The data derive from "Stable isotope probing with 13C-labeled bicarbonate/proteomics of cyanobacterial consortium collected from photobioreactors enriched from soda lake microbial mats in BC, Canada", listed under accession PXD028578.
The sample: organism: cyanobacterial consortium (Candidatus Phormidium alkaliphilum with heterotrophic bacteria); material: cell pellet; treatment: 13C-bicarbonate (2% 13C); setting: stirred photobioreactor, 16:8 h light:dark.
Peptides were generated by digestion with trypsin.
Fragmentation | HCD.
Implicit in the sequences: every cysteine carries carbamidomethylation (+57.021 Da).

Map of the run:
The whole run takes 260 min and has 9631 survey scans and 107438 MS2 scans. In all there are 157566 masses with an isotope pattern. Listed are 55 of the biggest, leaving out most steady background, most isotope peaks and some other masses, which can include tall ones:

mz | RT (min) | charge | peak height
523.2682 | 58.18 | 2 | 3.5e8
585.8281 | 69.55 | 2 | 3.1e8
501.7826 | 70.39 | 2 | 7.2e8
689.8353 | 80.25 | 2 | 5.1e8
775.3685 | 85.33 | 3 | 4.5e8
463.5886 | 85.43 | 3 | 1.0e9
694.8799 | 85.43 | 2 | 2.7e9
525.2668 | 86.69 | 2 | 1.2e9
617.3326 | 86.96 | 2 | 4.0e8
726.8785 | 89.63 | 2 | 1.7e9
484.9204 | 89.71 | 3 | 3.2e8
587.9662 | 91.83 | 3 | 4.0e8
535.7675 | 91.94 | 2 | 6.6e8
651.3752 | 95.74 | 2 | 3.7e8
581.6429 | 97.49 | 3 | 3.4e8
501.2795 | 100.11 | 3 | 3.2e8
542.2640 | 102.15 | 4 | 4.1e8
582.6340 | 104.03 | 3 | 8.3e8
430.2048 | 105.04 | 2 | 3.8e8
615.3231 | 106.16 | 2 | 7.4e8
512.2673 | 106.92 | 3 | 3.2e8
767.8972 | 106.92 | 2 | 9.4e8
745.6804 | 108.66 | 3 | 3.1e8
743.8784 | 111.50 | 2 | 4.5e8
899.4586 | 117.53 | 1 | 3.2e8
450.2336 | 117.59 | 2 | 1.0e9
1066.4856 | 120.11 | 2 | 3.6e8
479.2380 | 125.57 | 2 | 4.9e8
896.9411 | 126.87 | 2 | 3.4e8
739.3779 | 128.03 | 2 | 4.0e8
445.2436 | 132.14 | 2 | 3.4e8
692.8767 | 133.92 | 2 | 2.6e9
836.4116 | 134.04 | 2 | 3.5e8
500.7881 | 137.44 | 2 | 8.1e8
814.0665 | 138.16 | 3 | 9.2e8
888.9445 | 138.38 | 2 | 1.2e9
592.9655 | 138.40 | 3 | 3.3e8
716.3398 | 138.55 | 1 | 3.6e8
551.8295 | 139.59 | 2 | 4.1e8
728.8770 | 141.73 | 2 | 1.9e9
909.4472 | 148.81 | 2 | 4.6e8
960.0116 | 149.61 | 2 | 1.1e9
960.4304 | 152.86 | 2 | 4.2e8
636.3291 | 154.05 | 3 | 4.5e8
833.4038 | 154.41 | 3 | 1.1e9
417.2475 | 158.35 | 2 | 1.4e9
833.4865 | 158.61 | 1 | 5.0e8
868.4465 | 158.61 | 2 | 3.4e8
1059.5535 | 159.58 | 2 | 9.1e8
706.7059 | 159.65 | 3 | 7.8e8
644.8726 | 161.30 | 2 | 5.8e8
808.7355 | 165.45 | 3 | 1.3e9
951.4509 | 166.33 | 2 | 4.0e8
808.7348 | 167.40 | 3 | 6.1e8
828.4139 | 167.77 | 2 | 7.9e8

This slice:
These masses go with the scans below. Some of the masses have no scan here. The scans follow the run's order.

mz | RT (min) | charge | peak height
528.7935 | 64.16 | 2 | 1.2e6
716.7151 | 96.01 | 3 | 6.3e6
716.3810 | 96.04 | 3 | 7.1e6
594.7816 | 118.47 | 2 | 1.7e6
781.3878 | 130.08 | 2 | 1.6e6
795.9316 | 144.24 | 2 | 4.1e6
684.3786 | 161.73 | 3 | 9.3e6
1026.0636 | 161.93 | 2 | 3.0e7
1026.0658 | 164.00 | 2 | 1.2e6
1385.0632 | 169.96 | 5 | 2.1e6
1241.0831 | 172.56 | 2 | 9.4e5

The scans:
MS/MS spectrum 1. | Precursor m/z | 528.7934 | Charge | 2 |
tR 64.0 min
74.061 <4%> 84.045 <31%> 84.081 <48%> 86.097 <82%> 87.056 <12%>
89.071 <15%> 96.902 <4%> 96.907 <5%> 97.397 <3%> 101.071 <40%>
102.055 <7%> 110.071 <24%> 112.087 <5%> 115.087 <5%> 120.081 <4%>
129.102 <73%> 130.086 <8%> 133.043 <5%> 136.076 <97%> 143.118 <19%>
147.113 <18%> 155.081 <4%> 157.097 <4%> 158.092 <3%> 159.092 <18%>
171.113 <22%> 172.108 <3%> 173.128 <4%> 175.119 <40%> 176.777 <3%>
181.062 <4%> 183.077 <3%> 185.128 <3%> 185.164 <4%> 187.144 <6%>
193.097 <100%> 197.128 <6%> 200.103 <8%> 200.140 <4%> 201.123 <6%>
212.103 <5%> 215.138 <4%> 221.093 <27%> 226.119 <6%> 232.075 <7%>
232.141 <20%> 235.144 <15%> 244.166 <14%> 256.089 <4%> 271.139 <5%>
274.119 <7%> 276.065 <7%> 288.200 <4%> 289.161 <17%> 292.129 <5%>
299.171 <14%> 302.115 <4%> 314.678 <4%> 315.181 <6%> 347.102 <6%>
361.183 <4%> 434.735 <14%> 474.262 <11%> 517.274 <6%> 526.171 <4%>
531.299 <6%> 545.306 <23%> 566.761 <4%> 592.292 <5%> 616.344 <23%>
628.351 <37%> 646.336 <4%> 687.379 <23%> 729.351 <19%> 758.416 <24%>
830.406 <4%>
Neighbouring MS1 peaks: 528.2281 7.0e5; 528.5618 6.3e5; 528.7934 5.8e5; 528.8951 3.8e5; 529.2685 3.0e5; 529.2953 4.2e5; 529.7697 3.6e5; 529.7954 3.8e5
Peptide call: VAQAAAALEGR [very strong]
Marked peaks: y1 +R 175.119, y2 +G 232.141, y3 +E 361.183, y4 +L 474.262, y5 +A 545.306, y6 +A 616.344, y7 +A 687.379, y8 +A 758.416, b2 +VA 171.113, b3 +Q 299.171, y1-NH3 158.092, y9-H2O(2+) 434.735, a2 143.118, internal-AQA 271.139, immonium E-H2O 84.045, immonium L/I 86.097, immonium Q 101.071, immonium E 102.055, immonium R-NH3 112.087

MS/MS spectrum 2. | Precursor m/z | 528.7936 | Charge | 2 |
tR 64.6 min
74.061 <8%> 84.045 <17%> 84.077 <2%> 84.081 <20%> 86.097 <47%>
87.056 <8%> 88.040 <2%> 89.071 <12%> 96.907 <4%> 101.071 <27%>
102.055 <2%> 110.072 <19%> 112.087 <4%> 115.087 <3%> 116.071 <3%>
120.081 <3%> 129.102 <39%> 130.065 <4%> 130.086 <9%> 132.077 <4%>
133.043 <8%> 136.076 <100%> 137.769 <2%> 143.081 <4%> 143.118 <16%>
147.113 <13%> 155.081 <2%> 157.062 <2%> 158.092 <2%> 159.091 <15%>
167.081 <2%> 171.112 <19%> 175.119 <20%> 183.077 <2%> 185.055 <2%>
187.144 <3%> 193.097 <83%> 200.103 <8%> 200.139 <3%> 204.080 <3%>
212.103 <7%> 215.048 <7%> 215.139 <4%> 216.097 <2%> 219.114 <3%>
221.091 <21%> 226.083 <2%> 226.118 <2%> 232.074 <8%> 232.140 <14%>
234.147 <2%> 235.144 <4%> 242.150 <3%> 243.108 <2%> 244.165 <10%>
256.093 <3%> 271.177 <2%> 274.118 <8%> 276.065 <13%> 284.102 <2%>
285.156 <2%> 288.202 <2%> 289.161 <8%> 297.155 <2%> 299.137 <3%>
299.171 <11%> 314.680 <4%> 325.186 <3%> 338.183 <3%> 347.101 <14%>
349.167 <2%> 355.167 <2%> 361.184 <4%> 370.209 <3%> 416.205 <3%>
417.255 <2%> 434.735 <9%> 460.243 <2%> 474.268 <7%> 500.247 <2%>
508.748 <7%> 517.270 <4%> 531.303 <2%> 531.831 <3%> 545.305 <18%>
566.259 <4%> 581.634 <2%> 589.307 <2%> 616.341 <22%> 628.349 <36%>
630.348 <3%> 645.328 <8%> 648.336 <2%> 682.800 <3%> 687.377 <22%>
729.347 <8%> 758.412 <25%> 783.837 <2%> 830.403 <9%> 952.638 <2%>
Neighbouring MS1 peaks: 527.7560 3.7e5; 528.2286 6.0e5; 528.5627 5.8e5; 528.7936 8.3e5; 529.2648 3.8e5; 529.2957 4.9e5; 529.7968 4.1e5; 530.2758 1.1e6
The same precursor as scan 1. The peaks in common include that scan's y1, y2, y3, y4, y5, y6, y7 and y8.
Peptide call: VAQAAAALEGR [very strong]
Marked peaks: y1 +R 175.119, y2 +G 232.140, y3 +E 361.184, y4 +L 474.268, y5 +A 545.305, y6 +A 616.341, y7 +A 687.377, y8 +A 758.412, b2 +VA 171.112, b3 +Q 299.171, b4 +A 370.209, y1-NH3 158.092, y9-H2O(2+) 434.735, a2 143.118, a3 271.177, internal-AAAA 285.156, immonium E-H2O 84.045, immonium L/I 86.097, immonium Q 101.071, immonium E 102.055, immonium R-NH3 112.087

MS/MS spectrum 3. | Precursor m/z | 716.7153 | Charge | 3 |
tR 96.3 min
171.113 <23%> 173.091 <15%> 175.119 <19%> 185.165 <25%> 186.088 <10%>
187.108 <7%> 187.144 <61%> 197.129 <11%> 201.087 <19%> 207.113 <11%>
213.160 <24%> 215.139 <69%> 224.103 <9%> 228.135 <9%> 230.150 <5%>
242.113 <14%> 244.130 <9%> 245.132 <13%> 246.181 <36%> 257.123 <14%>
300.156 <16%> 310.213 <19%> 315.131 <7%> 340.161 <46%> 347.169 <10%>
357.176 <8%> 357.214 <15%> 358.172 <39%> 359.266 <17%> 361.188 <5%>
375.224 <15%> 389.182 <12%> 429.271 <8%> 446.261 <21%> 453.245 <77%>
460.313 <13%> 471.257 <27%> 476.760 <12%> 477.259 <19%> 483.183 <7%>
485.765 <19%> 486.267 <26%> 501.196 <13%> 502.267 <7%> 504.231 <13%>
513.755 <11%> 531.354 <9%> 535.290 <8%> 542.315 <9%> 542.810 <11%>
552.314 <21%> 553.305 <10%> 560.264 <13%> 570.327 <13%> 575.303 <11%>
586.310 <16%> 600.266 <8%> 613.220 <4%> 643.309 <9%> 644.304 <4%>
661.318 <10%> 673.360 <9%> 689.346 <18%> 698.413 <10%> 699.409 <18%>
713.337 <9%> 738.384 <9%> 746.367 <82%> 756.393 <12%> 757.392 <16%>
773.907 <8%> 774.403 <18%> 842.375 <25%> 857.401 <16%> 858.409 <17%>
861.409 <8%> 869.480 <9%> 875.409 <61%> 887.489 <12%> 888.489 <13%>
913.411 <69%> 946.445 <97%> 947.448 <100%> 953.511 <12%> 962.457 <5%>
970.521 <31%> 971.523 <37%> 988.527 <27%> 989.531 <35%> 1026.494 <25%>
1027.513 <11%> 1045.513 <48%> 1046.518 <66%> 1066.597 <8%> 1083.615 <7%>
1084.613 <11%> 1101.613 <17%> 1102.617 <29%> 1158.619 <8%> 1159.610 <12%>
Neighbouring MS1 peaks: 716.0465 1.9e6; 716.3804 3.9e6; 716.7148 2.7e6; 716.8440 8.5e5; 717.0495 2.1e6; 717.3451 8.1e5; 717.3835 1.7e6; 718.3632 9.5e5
Peptide call: ITITKDNTTIVAEGNEAEVK via the M+2 peak [very strong]
Marked peaks: y2 +VK 246.181, y3 +E 375.224, y4 +A 446.261, y5 +E 575.303, y6 +N 689.346, y7 +G 746.367, y8 +E 875.409, y9 +A 946.445, y10 +V 1045.513, b2 +IT 215.139, b4 +IT 429.271, b8 887.489, b9 +T 988.527, b10 +I 1101.613, y3-H2O 357.214, y8-H2O 857.401, y10-H2O 1027.513, b2-H2O 197.129, b3-H2O 310.213, b8-H2O 869.480, b9-H2O 970.521, b9-H2O(2+) 485.765, a2 187.144, internal-VAE 300.156, internal-NEA 315.131, internal-VAEG 357.176, internal-KDN 358.172, b9-H2O(2+) iso1 486.267, y8-H2O iso1 858.409, b8 iso1 888.489, y9 iso1 947.448, b9-H2O iso1 971.523, b9 iso1 989.531, y10 iso1 1046.518, b10 iso1 1102.617

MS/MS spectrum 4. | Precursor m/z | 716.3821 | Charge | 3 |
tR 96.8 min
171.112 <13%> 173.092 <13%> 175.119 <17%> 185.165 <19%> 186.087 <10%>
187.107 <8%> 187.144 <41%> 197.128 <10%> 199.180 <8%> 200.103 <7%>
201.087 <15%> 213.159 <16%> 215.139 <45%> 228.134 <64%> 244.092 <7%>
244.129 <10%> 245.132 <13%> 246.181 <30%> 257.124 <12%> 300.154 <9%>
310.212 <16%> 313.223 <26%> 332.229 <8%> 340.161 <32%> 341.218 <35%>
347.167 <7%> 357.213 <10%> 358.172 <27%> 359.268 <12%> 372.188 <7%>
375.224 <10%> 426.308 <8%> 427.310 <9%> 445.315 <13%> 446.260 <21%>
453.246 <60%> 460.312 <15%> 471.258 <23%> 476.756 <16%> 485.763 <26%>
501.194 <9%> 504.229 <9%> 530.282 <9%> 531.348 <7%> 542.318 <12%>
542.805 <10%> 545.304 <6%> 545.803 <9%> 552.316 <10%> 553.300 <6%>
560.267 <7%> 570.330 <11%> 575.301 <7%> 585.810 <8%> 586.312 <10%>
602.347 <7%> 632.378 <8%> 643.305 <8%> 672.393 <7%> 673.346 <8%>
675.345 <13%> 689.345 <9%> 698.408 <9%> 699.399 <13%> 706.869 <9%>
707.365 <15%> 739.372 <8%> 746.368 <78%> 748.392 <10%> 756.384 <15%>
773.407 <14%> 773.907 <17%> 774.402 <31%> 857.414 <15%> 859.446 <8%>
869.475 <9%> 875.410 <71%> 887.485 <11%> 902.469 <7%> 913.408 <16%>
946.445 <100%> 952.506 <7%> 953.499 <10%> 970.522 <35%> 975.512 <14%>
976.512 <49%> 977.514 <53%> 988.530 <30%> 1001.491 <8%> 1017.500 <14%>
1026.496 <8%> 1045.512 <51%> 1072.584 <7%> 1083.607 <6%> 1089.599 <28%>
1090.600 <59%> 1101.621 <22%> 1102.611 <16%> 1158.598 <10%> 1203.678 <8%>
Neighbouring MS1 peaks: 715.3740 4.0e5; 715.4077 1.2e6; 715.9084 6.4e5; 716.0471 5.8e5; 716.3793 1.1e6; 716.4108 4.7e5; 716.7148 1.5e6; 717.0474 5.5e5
Peptide call: ITITKDNTTIVAEGNEAEVK via the M+1 peak [very strong]
Marked peaks: y2 +VK 246.181, y3 +E 375.224, y4 +A 446.260, y5 +E 575.301, y6 +N 689.345, y7 +G 746.368, y8 +E 875.410, y9 +A 946.445, y10 +V 1045.512, y11 +I 1158.598, b2 +IT 215.139, b6 672.393, b8 +NT 887.485, b9 +T 988.530, b10 +I 1101.621, y3-H2O 357.213, b2-H2O 197.128, b3-H2O 310.212, b8-H2O 869.475, b9-H2O 970.522, b9-H2O(2+) 485.763, b10-H2O 1083.607, a2 187.144, internal-VAE 300.154, internal-KDN 358.172

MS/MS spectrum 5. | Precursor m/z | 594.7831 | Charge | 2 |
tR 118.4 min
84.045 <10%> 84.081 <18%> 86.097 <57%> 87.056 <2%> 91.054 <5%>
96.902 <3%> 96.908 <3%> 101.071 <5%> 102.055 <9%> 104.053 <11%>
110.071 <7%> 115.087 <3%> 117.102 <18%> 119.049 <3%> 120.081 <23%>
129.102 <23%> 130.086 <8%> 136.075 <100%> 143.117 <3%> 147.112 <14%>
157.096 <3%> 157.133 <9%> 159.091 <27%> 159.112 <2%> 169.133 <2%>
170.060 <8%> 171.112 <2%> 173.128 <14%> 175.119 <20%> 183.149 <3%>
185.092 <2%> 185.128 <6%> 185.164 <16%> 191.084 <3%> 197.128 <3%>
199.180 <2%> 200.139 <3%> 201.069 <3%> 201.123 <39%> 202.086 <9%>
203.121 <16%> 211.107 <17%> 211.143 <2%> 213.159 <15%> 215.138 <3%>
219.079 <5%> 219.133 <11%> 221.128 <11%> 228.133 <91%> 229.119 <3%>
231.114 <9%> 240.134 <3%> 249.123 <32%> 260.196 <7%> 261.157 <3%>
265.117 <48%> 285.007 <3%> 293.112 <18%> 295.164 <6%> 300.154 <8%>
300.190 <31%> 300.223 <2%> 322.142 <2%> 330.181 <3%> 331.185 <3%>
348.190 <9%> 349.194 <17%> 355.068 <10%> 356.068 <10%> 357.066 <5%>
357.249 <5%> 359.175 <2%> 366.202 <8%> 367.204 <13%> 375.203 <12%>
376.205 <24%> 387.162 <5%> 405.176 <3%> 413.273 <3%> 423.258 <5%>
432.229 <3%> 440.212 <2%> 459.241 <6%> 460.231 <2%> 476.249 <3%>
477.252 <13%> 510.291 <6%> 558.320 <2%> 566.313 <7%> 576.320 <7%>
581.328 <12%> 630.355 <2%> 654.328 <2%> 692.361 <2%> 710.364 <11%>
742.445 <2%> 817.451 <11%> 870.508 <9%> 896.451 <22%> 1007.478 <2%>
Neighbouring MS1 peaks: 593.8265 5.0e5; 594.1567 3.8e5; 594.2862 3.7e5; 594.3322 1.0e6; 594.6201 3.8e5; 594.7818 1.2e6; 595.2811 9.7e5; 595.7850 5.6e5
Peptide call: YEWEASYLK [very strong]
Marked peaks: y1 +K 147.112, y2 +L 260.196, y3 +Y 423.258, y4 +S 510.291, y5 +A 581.328, y6 +E 710.364, y7 +W 896.451, b2 +YE 293.112, y1-H2O 129.102, y1-NH3 130.086, y6-H2O 692.361, y7-NH3(2+) 440.212, y8-H2O 1007.478, a2 265.117, internal-WEA 387.162, immonium E-H2O 84.045, immonium K-NH3 84.081, immonium L/I 86.097, immonium E 102.055, immonium Y 136.075, immonium W 159.091

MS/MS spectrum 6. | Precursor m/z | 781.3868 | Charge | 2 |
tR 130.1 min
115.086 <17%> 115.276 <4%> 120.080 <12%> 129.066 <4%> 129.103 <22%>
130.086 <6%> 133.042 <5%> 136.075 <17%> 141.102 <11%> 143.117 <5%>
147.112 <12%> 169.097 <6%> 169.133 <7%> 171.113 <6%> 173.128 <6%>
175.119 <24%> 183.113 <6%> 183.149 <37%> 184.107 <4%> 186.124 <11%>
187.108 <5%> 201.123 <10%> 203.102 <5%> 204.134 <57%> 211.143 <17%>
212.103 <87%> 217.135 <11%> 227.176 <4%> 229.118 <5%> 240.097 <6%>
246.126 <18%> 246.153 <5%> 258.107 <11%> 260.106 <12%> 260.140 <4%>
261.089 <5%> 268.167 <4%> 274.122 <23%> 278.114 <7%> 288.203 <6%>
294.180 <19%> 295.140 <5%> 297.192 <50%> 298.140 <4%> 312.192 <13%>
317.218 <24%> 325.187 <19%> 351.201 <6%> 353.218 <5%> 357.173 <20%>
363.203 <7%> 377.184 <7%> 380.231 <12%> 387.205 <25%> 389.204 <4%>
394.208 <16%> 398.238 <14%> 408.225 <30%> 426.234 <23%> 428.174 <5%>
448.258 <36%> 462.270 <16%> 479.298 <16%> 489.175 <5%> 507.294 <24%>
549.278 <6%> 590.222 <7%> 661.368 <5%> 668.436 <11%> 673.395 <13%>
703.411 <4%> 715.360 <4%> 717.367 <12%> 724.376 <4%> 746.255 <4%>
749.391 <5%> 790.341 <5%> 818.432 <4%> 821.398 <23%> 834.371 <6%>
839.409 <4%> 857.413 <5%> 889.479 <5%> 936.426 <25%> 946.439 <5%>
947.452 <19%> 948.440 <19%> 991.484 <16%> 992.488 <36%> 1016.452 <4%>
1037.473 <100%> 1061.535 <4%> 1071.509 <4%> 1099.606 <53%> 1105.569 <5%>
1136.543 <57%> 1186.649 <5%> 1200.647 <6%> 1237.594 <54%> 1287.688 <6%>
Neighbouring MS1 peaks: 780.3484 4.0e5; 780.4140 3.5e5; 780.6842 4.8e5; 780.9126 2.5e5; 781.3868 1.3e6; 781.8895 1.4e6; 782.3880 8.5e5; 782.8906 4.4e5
Peptide call: GGPLTVTDCNVMLGK [very strong]
Marked peaks: y1 +K 147.112, y2 +G 204.134, y3 +L 317.218, y4 +M 448.258, y6 +NV 661.368, y7 +C 821.398, y8 +D 936.426, y9 +T 1037.473, y10 +V 1136.543, y11 +T 1237.594, b3 +GGP 212.103, b4 +L 325.187, b5 +T 426.234, y1-H2O 129.103, y1-NH3 130.086, y2-H2O 186.124, y2-NH3 187.108, y13-H2O(2+) 715.360, b5-H2O 408.225, b6-H2O 507.294, a3 184.107, a4 297.192, a5 398.238, internal-LG-CO 143.117, internal-LG 171.113, internal-TV-CO 173.128, internal-TV-H2O 183.113, internal-PL-CO 183.149, internal-TV 201.123, internal-PL 211.143, internal-GPL 268.167, internal-PLT-H2O 294.180, internal-PLT 312.192, internal-DCNV 489.175, immonium C(cam) 133.042

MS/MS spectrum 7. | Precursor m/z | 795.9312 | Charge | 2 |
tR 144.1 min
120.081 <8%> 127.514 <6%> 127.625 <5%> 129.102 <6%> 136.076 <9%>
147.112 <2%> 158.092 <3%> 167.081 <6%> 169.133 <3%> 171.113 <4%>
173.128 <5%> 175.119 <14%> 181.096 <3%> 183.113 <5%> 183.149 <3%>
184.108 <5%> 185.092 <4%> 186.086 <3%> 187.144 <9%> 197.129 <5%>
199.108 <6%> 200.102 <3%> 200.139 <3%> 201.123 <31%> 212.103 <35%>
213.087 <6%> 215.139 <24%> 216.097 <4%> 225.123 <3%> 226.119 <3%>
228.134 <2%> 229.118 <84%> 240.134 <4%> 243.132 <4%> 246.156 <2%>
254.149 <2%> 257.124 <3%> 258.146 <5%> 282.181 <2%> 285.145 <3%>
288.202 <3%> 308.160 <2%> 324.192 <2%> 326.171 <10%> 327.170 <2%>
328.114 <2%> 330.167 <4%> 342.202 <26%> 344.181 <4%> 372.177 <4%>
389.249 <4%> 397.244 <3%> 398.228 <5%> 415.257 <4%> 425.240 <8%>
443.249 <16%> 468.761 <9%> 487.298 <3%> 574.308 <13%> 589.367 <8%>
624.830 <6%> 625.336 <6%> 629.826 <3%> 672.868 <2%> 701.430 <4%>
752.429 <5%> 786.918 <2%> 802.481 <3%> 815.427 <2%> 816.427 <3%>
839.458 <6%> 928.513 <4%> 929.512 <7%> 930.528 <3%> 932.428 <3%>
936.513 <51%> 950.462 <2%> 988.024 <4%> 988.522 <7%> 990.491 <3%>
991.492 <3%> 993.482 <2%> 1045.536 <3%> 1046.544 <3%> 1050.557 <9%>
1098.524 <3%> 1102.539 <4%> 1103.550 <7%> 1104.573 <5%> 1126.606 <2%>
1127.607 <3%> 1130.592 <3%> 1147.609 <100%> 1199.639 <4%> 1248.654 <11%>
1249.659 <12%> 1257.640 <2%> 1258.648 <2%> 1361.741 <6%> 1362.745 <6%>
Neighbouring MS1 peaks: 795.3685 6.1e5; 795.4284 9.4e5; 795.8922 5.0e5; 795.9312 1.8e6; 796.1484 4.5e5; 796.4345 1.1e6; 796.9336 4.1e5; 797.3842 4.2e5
Peptide call: VELTPNPSYSLTLR via the M+1 peak [very strong]
Marked peaks: y1 +R 175.119, y2 +L 288.202, y3 +T 389.249, y5 +SL 589.367, y6 +Y 752.429, y7 +S 839.458, y8 +P 936.513, y8(2+) 468.761, y9 +N 1050.557, y10 +P 1147.609, y10(2+) 574.308, y11 +T 1248.654, y11(2+) 624.830, y12 +L 1361.741, b2 +VE 229.118, b3 +L 342.202, b4 +T 443.249, y1-NH3 158.092, y10-NH3 1130.592, b3-H2O 324.192, b4-H2O 425.240, a2 201.123, a4 415.257, parent-NH3(2+) 786.918, internal-PS-H2O 167.081, internal-TP-CO 171.113, internal-TP-H2O 181.096, internal-PN-CO 184.108, internal-PS 185.092, internal-LT-CO 187.144, internal-LT-H2O 197.129, internal-TP 199.108, internal-PN 212.103, internal-LT 215.139, internal-EL-H2O 225.123, internal-EL 243.132, internal-ELT-H2O 326.171, internal-ELT 344.181, immonium Y 136.076, y11(2+) iso1 625.336, y11 iso1 1249.659, y12 iso1 1362.745

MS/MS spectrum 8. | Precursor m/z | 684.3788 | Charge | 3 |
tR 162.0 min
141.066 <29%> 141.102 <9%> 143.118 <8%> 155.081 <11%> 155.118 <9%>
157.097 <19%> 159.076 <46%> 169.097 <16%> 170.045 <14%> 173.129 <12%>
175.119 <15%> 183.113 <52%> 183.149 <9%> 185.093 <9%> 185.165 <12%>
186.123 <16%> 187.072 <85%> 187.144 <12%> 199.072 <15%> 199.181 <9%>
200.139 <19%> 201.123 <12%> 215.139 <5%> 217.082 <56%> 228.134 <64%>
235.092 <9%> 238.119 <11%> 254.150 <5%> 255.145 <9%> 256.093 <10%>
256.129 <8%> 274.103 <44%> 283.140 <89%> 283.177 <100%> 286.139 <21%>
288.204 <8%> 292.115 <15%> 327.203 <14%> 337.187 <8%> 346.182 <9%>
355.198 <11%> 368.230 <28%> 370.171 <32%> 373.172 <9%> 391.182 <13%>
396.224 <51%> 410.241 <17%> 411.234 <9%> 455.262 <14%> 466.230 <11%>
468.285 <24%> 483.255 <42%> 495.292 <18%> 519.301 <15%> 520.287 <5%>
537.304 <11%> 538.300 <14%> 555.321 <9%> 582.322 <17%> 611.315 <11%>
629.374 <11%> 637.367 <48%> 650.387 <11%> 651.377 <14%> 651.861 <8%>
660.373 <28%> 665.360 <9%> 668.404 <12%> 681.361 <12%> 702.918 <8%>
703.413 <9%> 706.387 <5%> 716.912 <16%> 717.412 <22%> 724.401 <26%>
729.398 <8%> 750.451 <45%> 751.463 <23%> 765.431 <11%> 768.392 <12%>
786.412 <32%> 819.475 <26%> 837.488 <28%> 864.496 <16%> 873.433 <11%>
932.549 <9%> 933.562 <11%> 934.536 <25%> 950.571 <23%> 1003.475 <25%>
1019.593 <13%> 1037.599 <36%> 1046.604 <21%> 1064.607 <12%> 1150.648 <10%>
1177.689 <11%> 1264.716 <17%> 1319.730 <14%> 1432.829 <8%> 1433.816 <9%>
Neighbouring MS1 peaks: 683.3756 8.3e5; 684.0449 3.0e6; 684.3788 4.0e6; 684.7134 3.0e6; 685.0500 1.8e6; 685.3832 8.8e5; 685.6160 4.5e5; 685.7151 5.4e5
Peptide call: GAVPGKPGTVLSISPANIVGQ[+0.9840]S via the M+1 peak [moderate]
Marked peaks: y2 +Q[+0.9840]S 235.092, y3 +G 292.115, y4 +V 391.182, y8 786.412, y9 +S 873.433, b3 +GAV 228.134, b9 765.431, b10 +V 864.496, b12 +LS 1064.607, b13 +I 1177.689, b14 +S 1264.716, b16 +PA 1432.829, b16(2+) 716.912, y2-H2O 217.082, y3-H2O 274.103, y4-H2O 373.172, y8-H2O 768.392, b12-H2O 1046.604, a3 200.139, internal-PGT-H2O 238.119, internal-VPG 254.150, internal-PGT 256.129, internal-PAN 283.140, internal-PGK 283.177, internal-VGQ[+0.9840] 286.139, internal-NIV 327.203, internal-PGTV 355.198, internal-SPAN 370.171, internal-PANI 396.224, internal-PGTVL 468.285, internal-PANIV 495.292, internal-PGKPGT 538.300, b16(2+) iso1 717.412

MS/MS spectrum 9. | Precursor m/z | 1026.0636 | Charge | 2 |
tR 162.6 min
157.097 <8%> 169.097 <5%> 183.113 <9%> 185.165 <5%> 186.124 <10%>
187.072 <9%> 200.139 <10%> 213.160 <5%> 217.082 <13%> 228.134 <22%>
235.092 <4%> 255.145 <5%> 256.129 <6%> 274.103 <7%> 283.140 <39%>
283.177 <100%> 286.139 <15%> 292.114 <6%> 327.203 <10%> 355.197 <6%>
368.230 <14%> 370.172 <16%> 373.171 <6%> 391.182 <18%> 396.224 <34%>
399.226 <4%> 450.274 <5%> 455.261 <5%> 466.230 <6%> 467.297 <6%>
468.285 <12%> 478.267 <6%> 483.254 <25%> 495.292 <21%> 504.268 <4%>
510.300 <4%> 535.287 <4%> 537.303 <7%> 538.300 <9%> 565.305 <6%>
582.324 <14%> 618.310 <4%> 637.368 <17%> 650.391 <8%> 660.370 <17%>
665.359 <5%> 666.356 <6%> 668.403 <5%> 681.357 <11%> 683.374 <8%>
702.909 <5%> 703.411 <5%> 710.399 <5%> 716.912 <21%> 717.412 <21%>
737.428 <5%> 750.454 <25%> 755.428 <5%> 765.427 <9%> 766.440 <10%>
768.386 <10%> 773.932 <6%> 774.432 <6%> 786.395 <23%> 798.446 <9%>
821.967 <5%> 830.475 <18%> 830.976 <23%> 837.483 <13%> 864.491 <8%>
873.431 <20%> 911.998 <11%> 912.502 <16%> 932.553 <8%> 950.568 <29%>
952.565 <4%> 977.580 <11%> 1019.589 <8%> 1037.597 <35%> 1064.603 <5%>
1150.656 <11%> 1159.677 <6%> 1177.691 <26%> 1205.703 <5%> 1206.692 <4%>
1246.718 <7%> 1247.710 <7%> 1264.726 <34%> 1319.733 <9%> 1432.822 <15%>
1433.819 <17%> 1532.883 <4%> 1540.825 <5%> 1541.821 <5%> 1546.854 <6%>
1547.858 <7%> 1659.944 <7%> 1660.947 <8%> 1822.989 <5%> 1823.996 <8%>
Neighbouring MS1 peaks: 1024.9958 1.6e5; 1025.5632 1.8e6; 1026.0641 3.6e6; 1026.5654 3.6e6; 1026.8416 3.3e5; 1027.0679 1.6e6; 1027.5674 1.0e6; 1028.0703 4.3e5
Peptide call: GAVPGKPGTVLSISPANIVGQ[+0.9840]S via the M+1 peak [strong]
Marked peaks: y2 +Q[+0.9840]S 235.092, y3 +G 292.114, y4 +V 391.182, y5 +I 504.268, y6 +N 618.310, y8 +PA 786.395, y9 +S 873.431, y16 1540.825, y19 +PGK 1822.989, y19(2+) 911.998, b3 +GAV 228.134, b6 +PGK 510.300, b9 +PGT 765.427, b10 +V 864.491, b11 +L 977.580, b12 +S 1064.603, b13 +I 1177.691, b14 +S 1264.726, b16 +PA 1432.822, b16(2+) 716.912, b17 +N 1546.854, b17(2+) 773.932, b18 +I 1659.944, b18(2+) 830.475, y2-H2O 217.082, y3-H2O 274.103, y4-H2O 373.171, y8-H2O 768.386, b13-H2O 1159.677, b14-H2O 1246.718, b14-NH3 1247.710, b18-NH3(2+) 821.967, a3 200.139, a9 737.428, internal-PGT 256.129, internal-PAN 283.140, internal-PGK 283.177, internal-VGQ[+0.9840] 286.139, internal-NIV 327.203, internal-PGTV 355.197, internal-SPAN 370.172, internal-PANI 396.224, internal-IVGQ[+0.9840] 399.226, internal-PGTVL 468.285, internal-PANIV 495.292, internal-PGKPGT 538.300, b16(2+) iso1 717.412, b17(2+) iso1 774.432, b18(2+) iso1 830.976, y19(2+) iso1 912.502, b16 iso1 1433.819, y16 iso1 1541.821, b17 iso1 1547.858, b18 iso1 1660.947, y19 iso1 1823.996

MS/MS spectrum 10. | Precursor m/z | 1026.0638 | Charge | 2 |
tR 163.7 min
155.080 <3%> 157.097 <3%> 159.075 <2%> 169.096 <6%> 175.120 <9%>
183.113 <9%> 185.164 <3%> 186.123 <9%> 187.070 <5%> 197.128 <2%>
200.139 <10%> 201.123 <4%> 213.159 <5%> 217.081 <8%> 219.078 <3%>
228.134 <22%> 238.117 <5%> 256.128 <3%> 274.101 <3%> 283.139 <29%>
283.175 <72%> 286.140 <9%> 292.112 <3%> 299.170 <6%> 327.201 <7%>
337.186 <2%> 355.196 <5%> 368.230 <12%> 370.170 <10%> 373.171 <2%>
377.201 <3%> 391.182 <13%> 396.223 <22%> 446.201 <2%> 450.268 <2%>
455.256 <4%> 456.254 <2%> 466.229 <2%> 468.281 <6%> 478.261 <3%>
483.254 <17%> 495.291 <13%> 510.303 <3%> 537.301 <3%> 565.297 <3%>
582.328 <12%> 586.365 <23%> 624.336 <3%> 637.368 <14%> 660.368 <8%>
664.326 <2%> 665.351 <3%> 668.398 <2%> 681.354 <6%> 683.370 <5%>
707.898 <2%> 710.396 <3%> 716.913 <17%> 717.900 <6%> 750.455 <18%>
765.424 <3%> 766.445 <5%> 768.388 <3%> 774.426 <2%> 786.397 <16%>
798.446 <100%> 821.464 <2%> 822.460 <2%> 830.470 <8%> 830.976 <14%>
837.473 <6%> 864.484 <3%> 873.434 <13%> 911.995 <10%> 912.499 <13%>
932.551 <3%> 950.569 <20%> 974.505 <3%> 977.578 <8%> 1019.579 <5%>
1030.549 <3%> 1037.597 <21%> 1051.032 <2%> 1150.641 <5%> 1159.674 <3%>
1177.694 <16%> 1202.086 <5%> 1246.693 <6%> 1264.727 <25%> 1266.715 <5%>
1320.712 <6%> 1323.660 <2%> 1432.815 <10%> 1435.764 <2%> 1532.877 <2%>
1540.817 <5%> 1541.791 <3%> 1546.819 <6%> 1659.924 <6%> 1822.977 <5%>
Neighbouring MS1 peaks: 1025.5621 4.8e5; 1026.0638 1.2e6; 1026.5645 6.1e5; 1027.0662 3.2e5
Peptide call: GAVPGKPGTVLSISPANIVGQ[+0.9840]S via the M+1 peak [strong]
Marked peaks: y3 +GQ[+0.9840]S 292.112, y4 +V 391.182, y8 786.397, y9 +S 873.434, y16 1540.817, y19 +PGK 1822.977, y19(2+) 911.995, b3 +GAV 228.134, b6 +PGK 510.303, b9 +PGT 765.424, b10 +V 864.484, b11 +L 977.578, b13 +SI 1177.694, b14 +S 1264.727, b16 +PA 1432.815, b16(2+) 716.913, b18 +NI 1659.924, b18(2+) 830.470, y2-H2O 217.081, y3-H2O 274.101, y4-H2O 373.171, y8-H2O 768.388, b13-H2O 1159.674, b16-H2O(2+) 707.898, b18-H2O(2+) 821.464, a3 200.139, internal-PGT-H2O 238.117, internal-PGT 256.128, internal-PAN 283.139, internal-PGK 283.175, internal-VGQ[+0.9840] 286.140, internal-ANI 299.170, internal-NIV 327.201, internal-PGTV 355.196, internal-SPAN 370.170, internal-PANI 396.223, internal-PGTVL 468.281, internal-PANIV 495.291, b18(2+) iso1 830.976, y19(2+) iso1 912.499

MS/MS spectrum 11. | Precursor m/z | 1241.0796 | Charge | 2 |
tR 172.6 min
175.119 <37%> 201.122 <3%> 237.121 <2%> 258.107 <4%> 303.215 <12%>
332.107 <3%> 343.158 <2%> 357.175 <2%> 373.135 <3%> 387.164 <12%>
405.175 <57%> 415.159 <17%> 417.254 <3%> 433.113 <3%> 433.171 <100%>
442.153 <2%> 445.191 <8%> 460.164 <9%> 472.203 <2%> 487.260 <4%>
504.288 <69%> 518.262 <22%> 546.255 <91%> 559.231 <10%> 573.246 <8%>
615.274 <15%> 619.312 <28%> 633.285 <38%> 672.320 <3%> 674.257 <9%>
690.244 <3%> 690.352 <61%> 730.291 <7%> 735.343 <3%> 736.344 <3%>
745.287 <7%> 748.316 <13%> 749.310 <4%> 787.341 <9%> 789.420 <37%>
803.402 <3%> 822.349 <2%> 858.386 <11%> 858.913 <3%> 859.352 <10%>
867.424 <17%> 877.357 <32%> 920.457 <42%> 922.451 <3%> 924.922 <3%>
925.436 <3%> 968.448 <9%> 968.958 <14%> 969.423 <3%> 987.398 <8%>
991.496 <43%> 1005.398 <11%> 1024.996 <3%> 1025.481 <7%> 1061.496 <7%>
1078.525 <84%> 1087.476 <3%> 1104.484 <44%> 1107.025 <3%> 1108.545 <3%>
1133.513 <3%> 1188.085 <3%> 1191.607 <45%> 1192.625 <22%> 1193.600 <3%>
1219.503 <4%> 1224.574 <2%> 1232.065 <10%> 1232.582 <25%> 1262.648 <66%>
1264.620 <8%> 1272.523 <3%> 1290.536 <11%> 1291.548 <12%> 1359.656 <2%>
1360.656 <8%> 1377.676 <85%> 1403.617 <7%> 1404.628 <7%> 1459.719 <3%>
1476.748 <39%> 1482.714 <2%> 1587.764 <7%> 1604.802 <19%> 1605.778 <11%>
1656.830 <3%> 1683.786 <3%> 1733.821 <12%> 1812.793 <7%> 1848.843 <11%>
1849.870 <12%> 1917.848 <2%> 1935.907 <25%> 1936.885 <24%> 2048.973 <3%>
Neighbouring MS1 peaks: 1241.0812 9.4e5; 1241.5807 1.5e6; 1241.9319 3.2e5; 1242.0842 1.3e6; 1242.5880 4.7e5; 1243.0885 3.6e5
Peptide call: no peptide assigned

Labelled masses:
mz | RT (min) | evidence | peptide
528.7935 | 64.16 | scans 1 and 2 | VAQAAAALEGR
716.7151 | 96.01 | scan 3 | ITITKDNTTIVAEGNEAEVK via the M+2 peak
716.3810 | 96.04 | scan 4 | ITITKDNTTIVAEGNEAEVK via the M+1 peak
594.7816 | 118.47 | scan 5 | YEWEASYLK
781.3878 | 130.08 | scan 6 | GGPLTVTDCNVMLGK
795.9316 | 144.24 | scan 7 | VELTPNPSYSLTLR via the M+1 peak
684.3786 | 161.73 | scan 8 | GAVPGKPGTVLSISPANIVGQ[+0.9840]S via the M+1 peak (uncertain)
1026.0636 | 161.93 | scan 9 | GAVPGKPGTVLSISPANIVGQ[+0.9840]S via the M+1 peak
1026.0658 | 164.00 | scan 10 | GAVPGKPGTVLSISPANIVGQ[+0.9840]S via the M+1 peak
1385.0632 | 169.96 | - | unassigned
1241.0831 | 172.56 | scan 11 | unassigned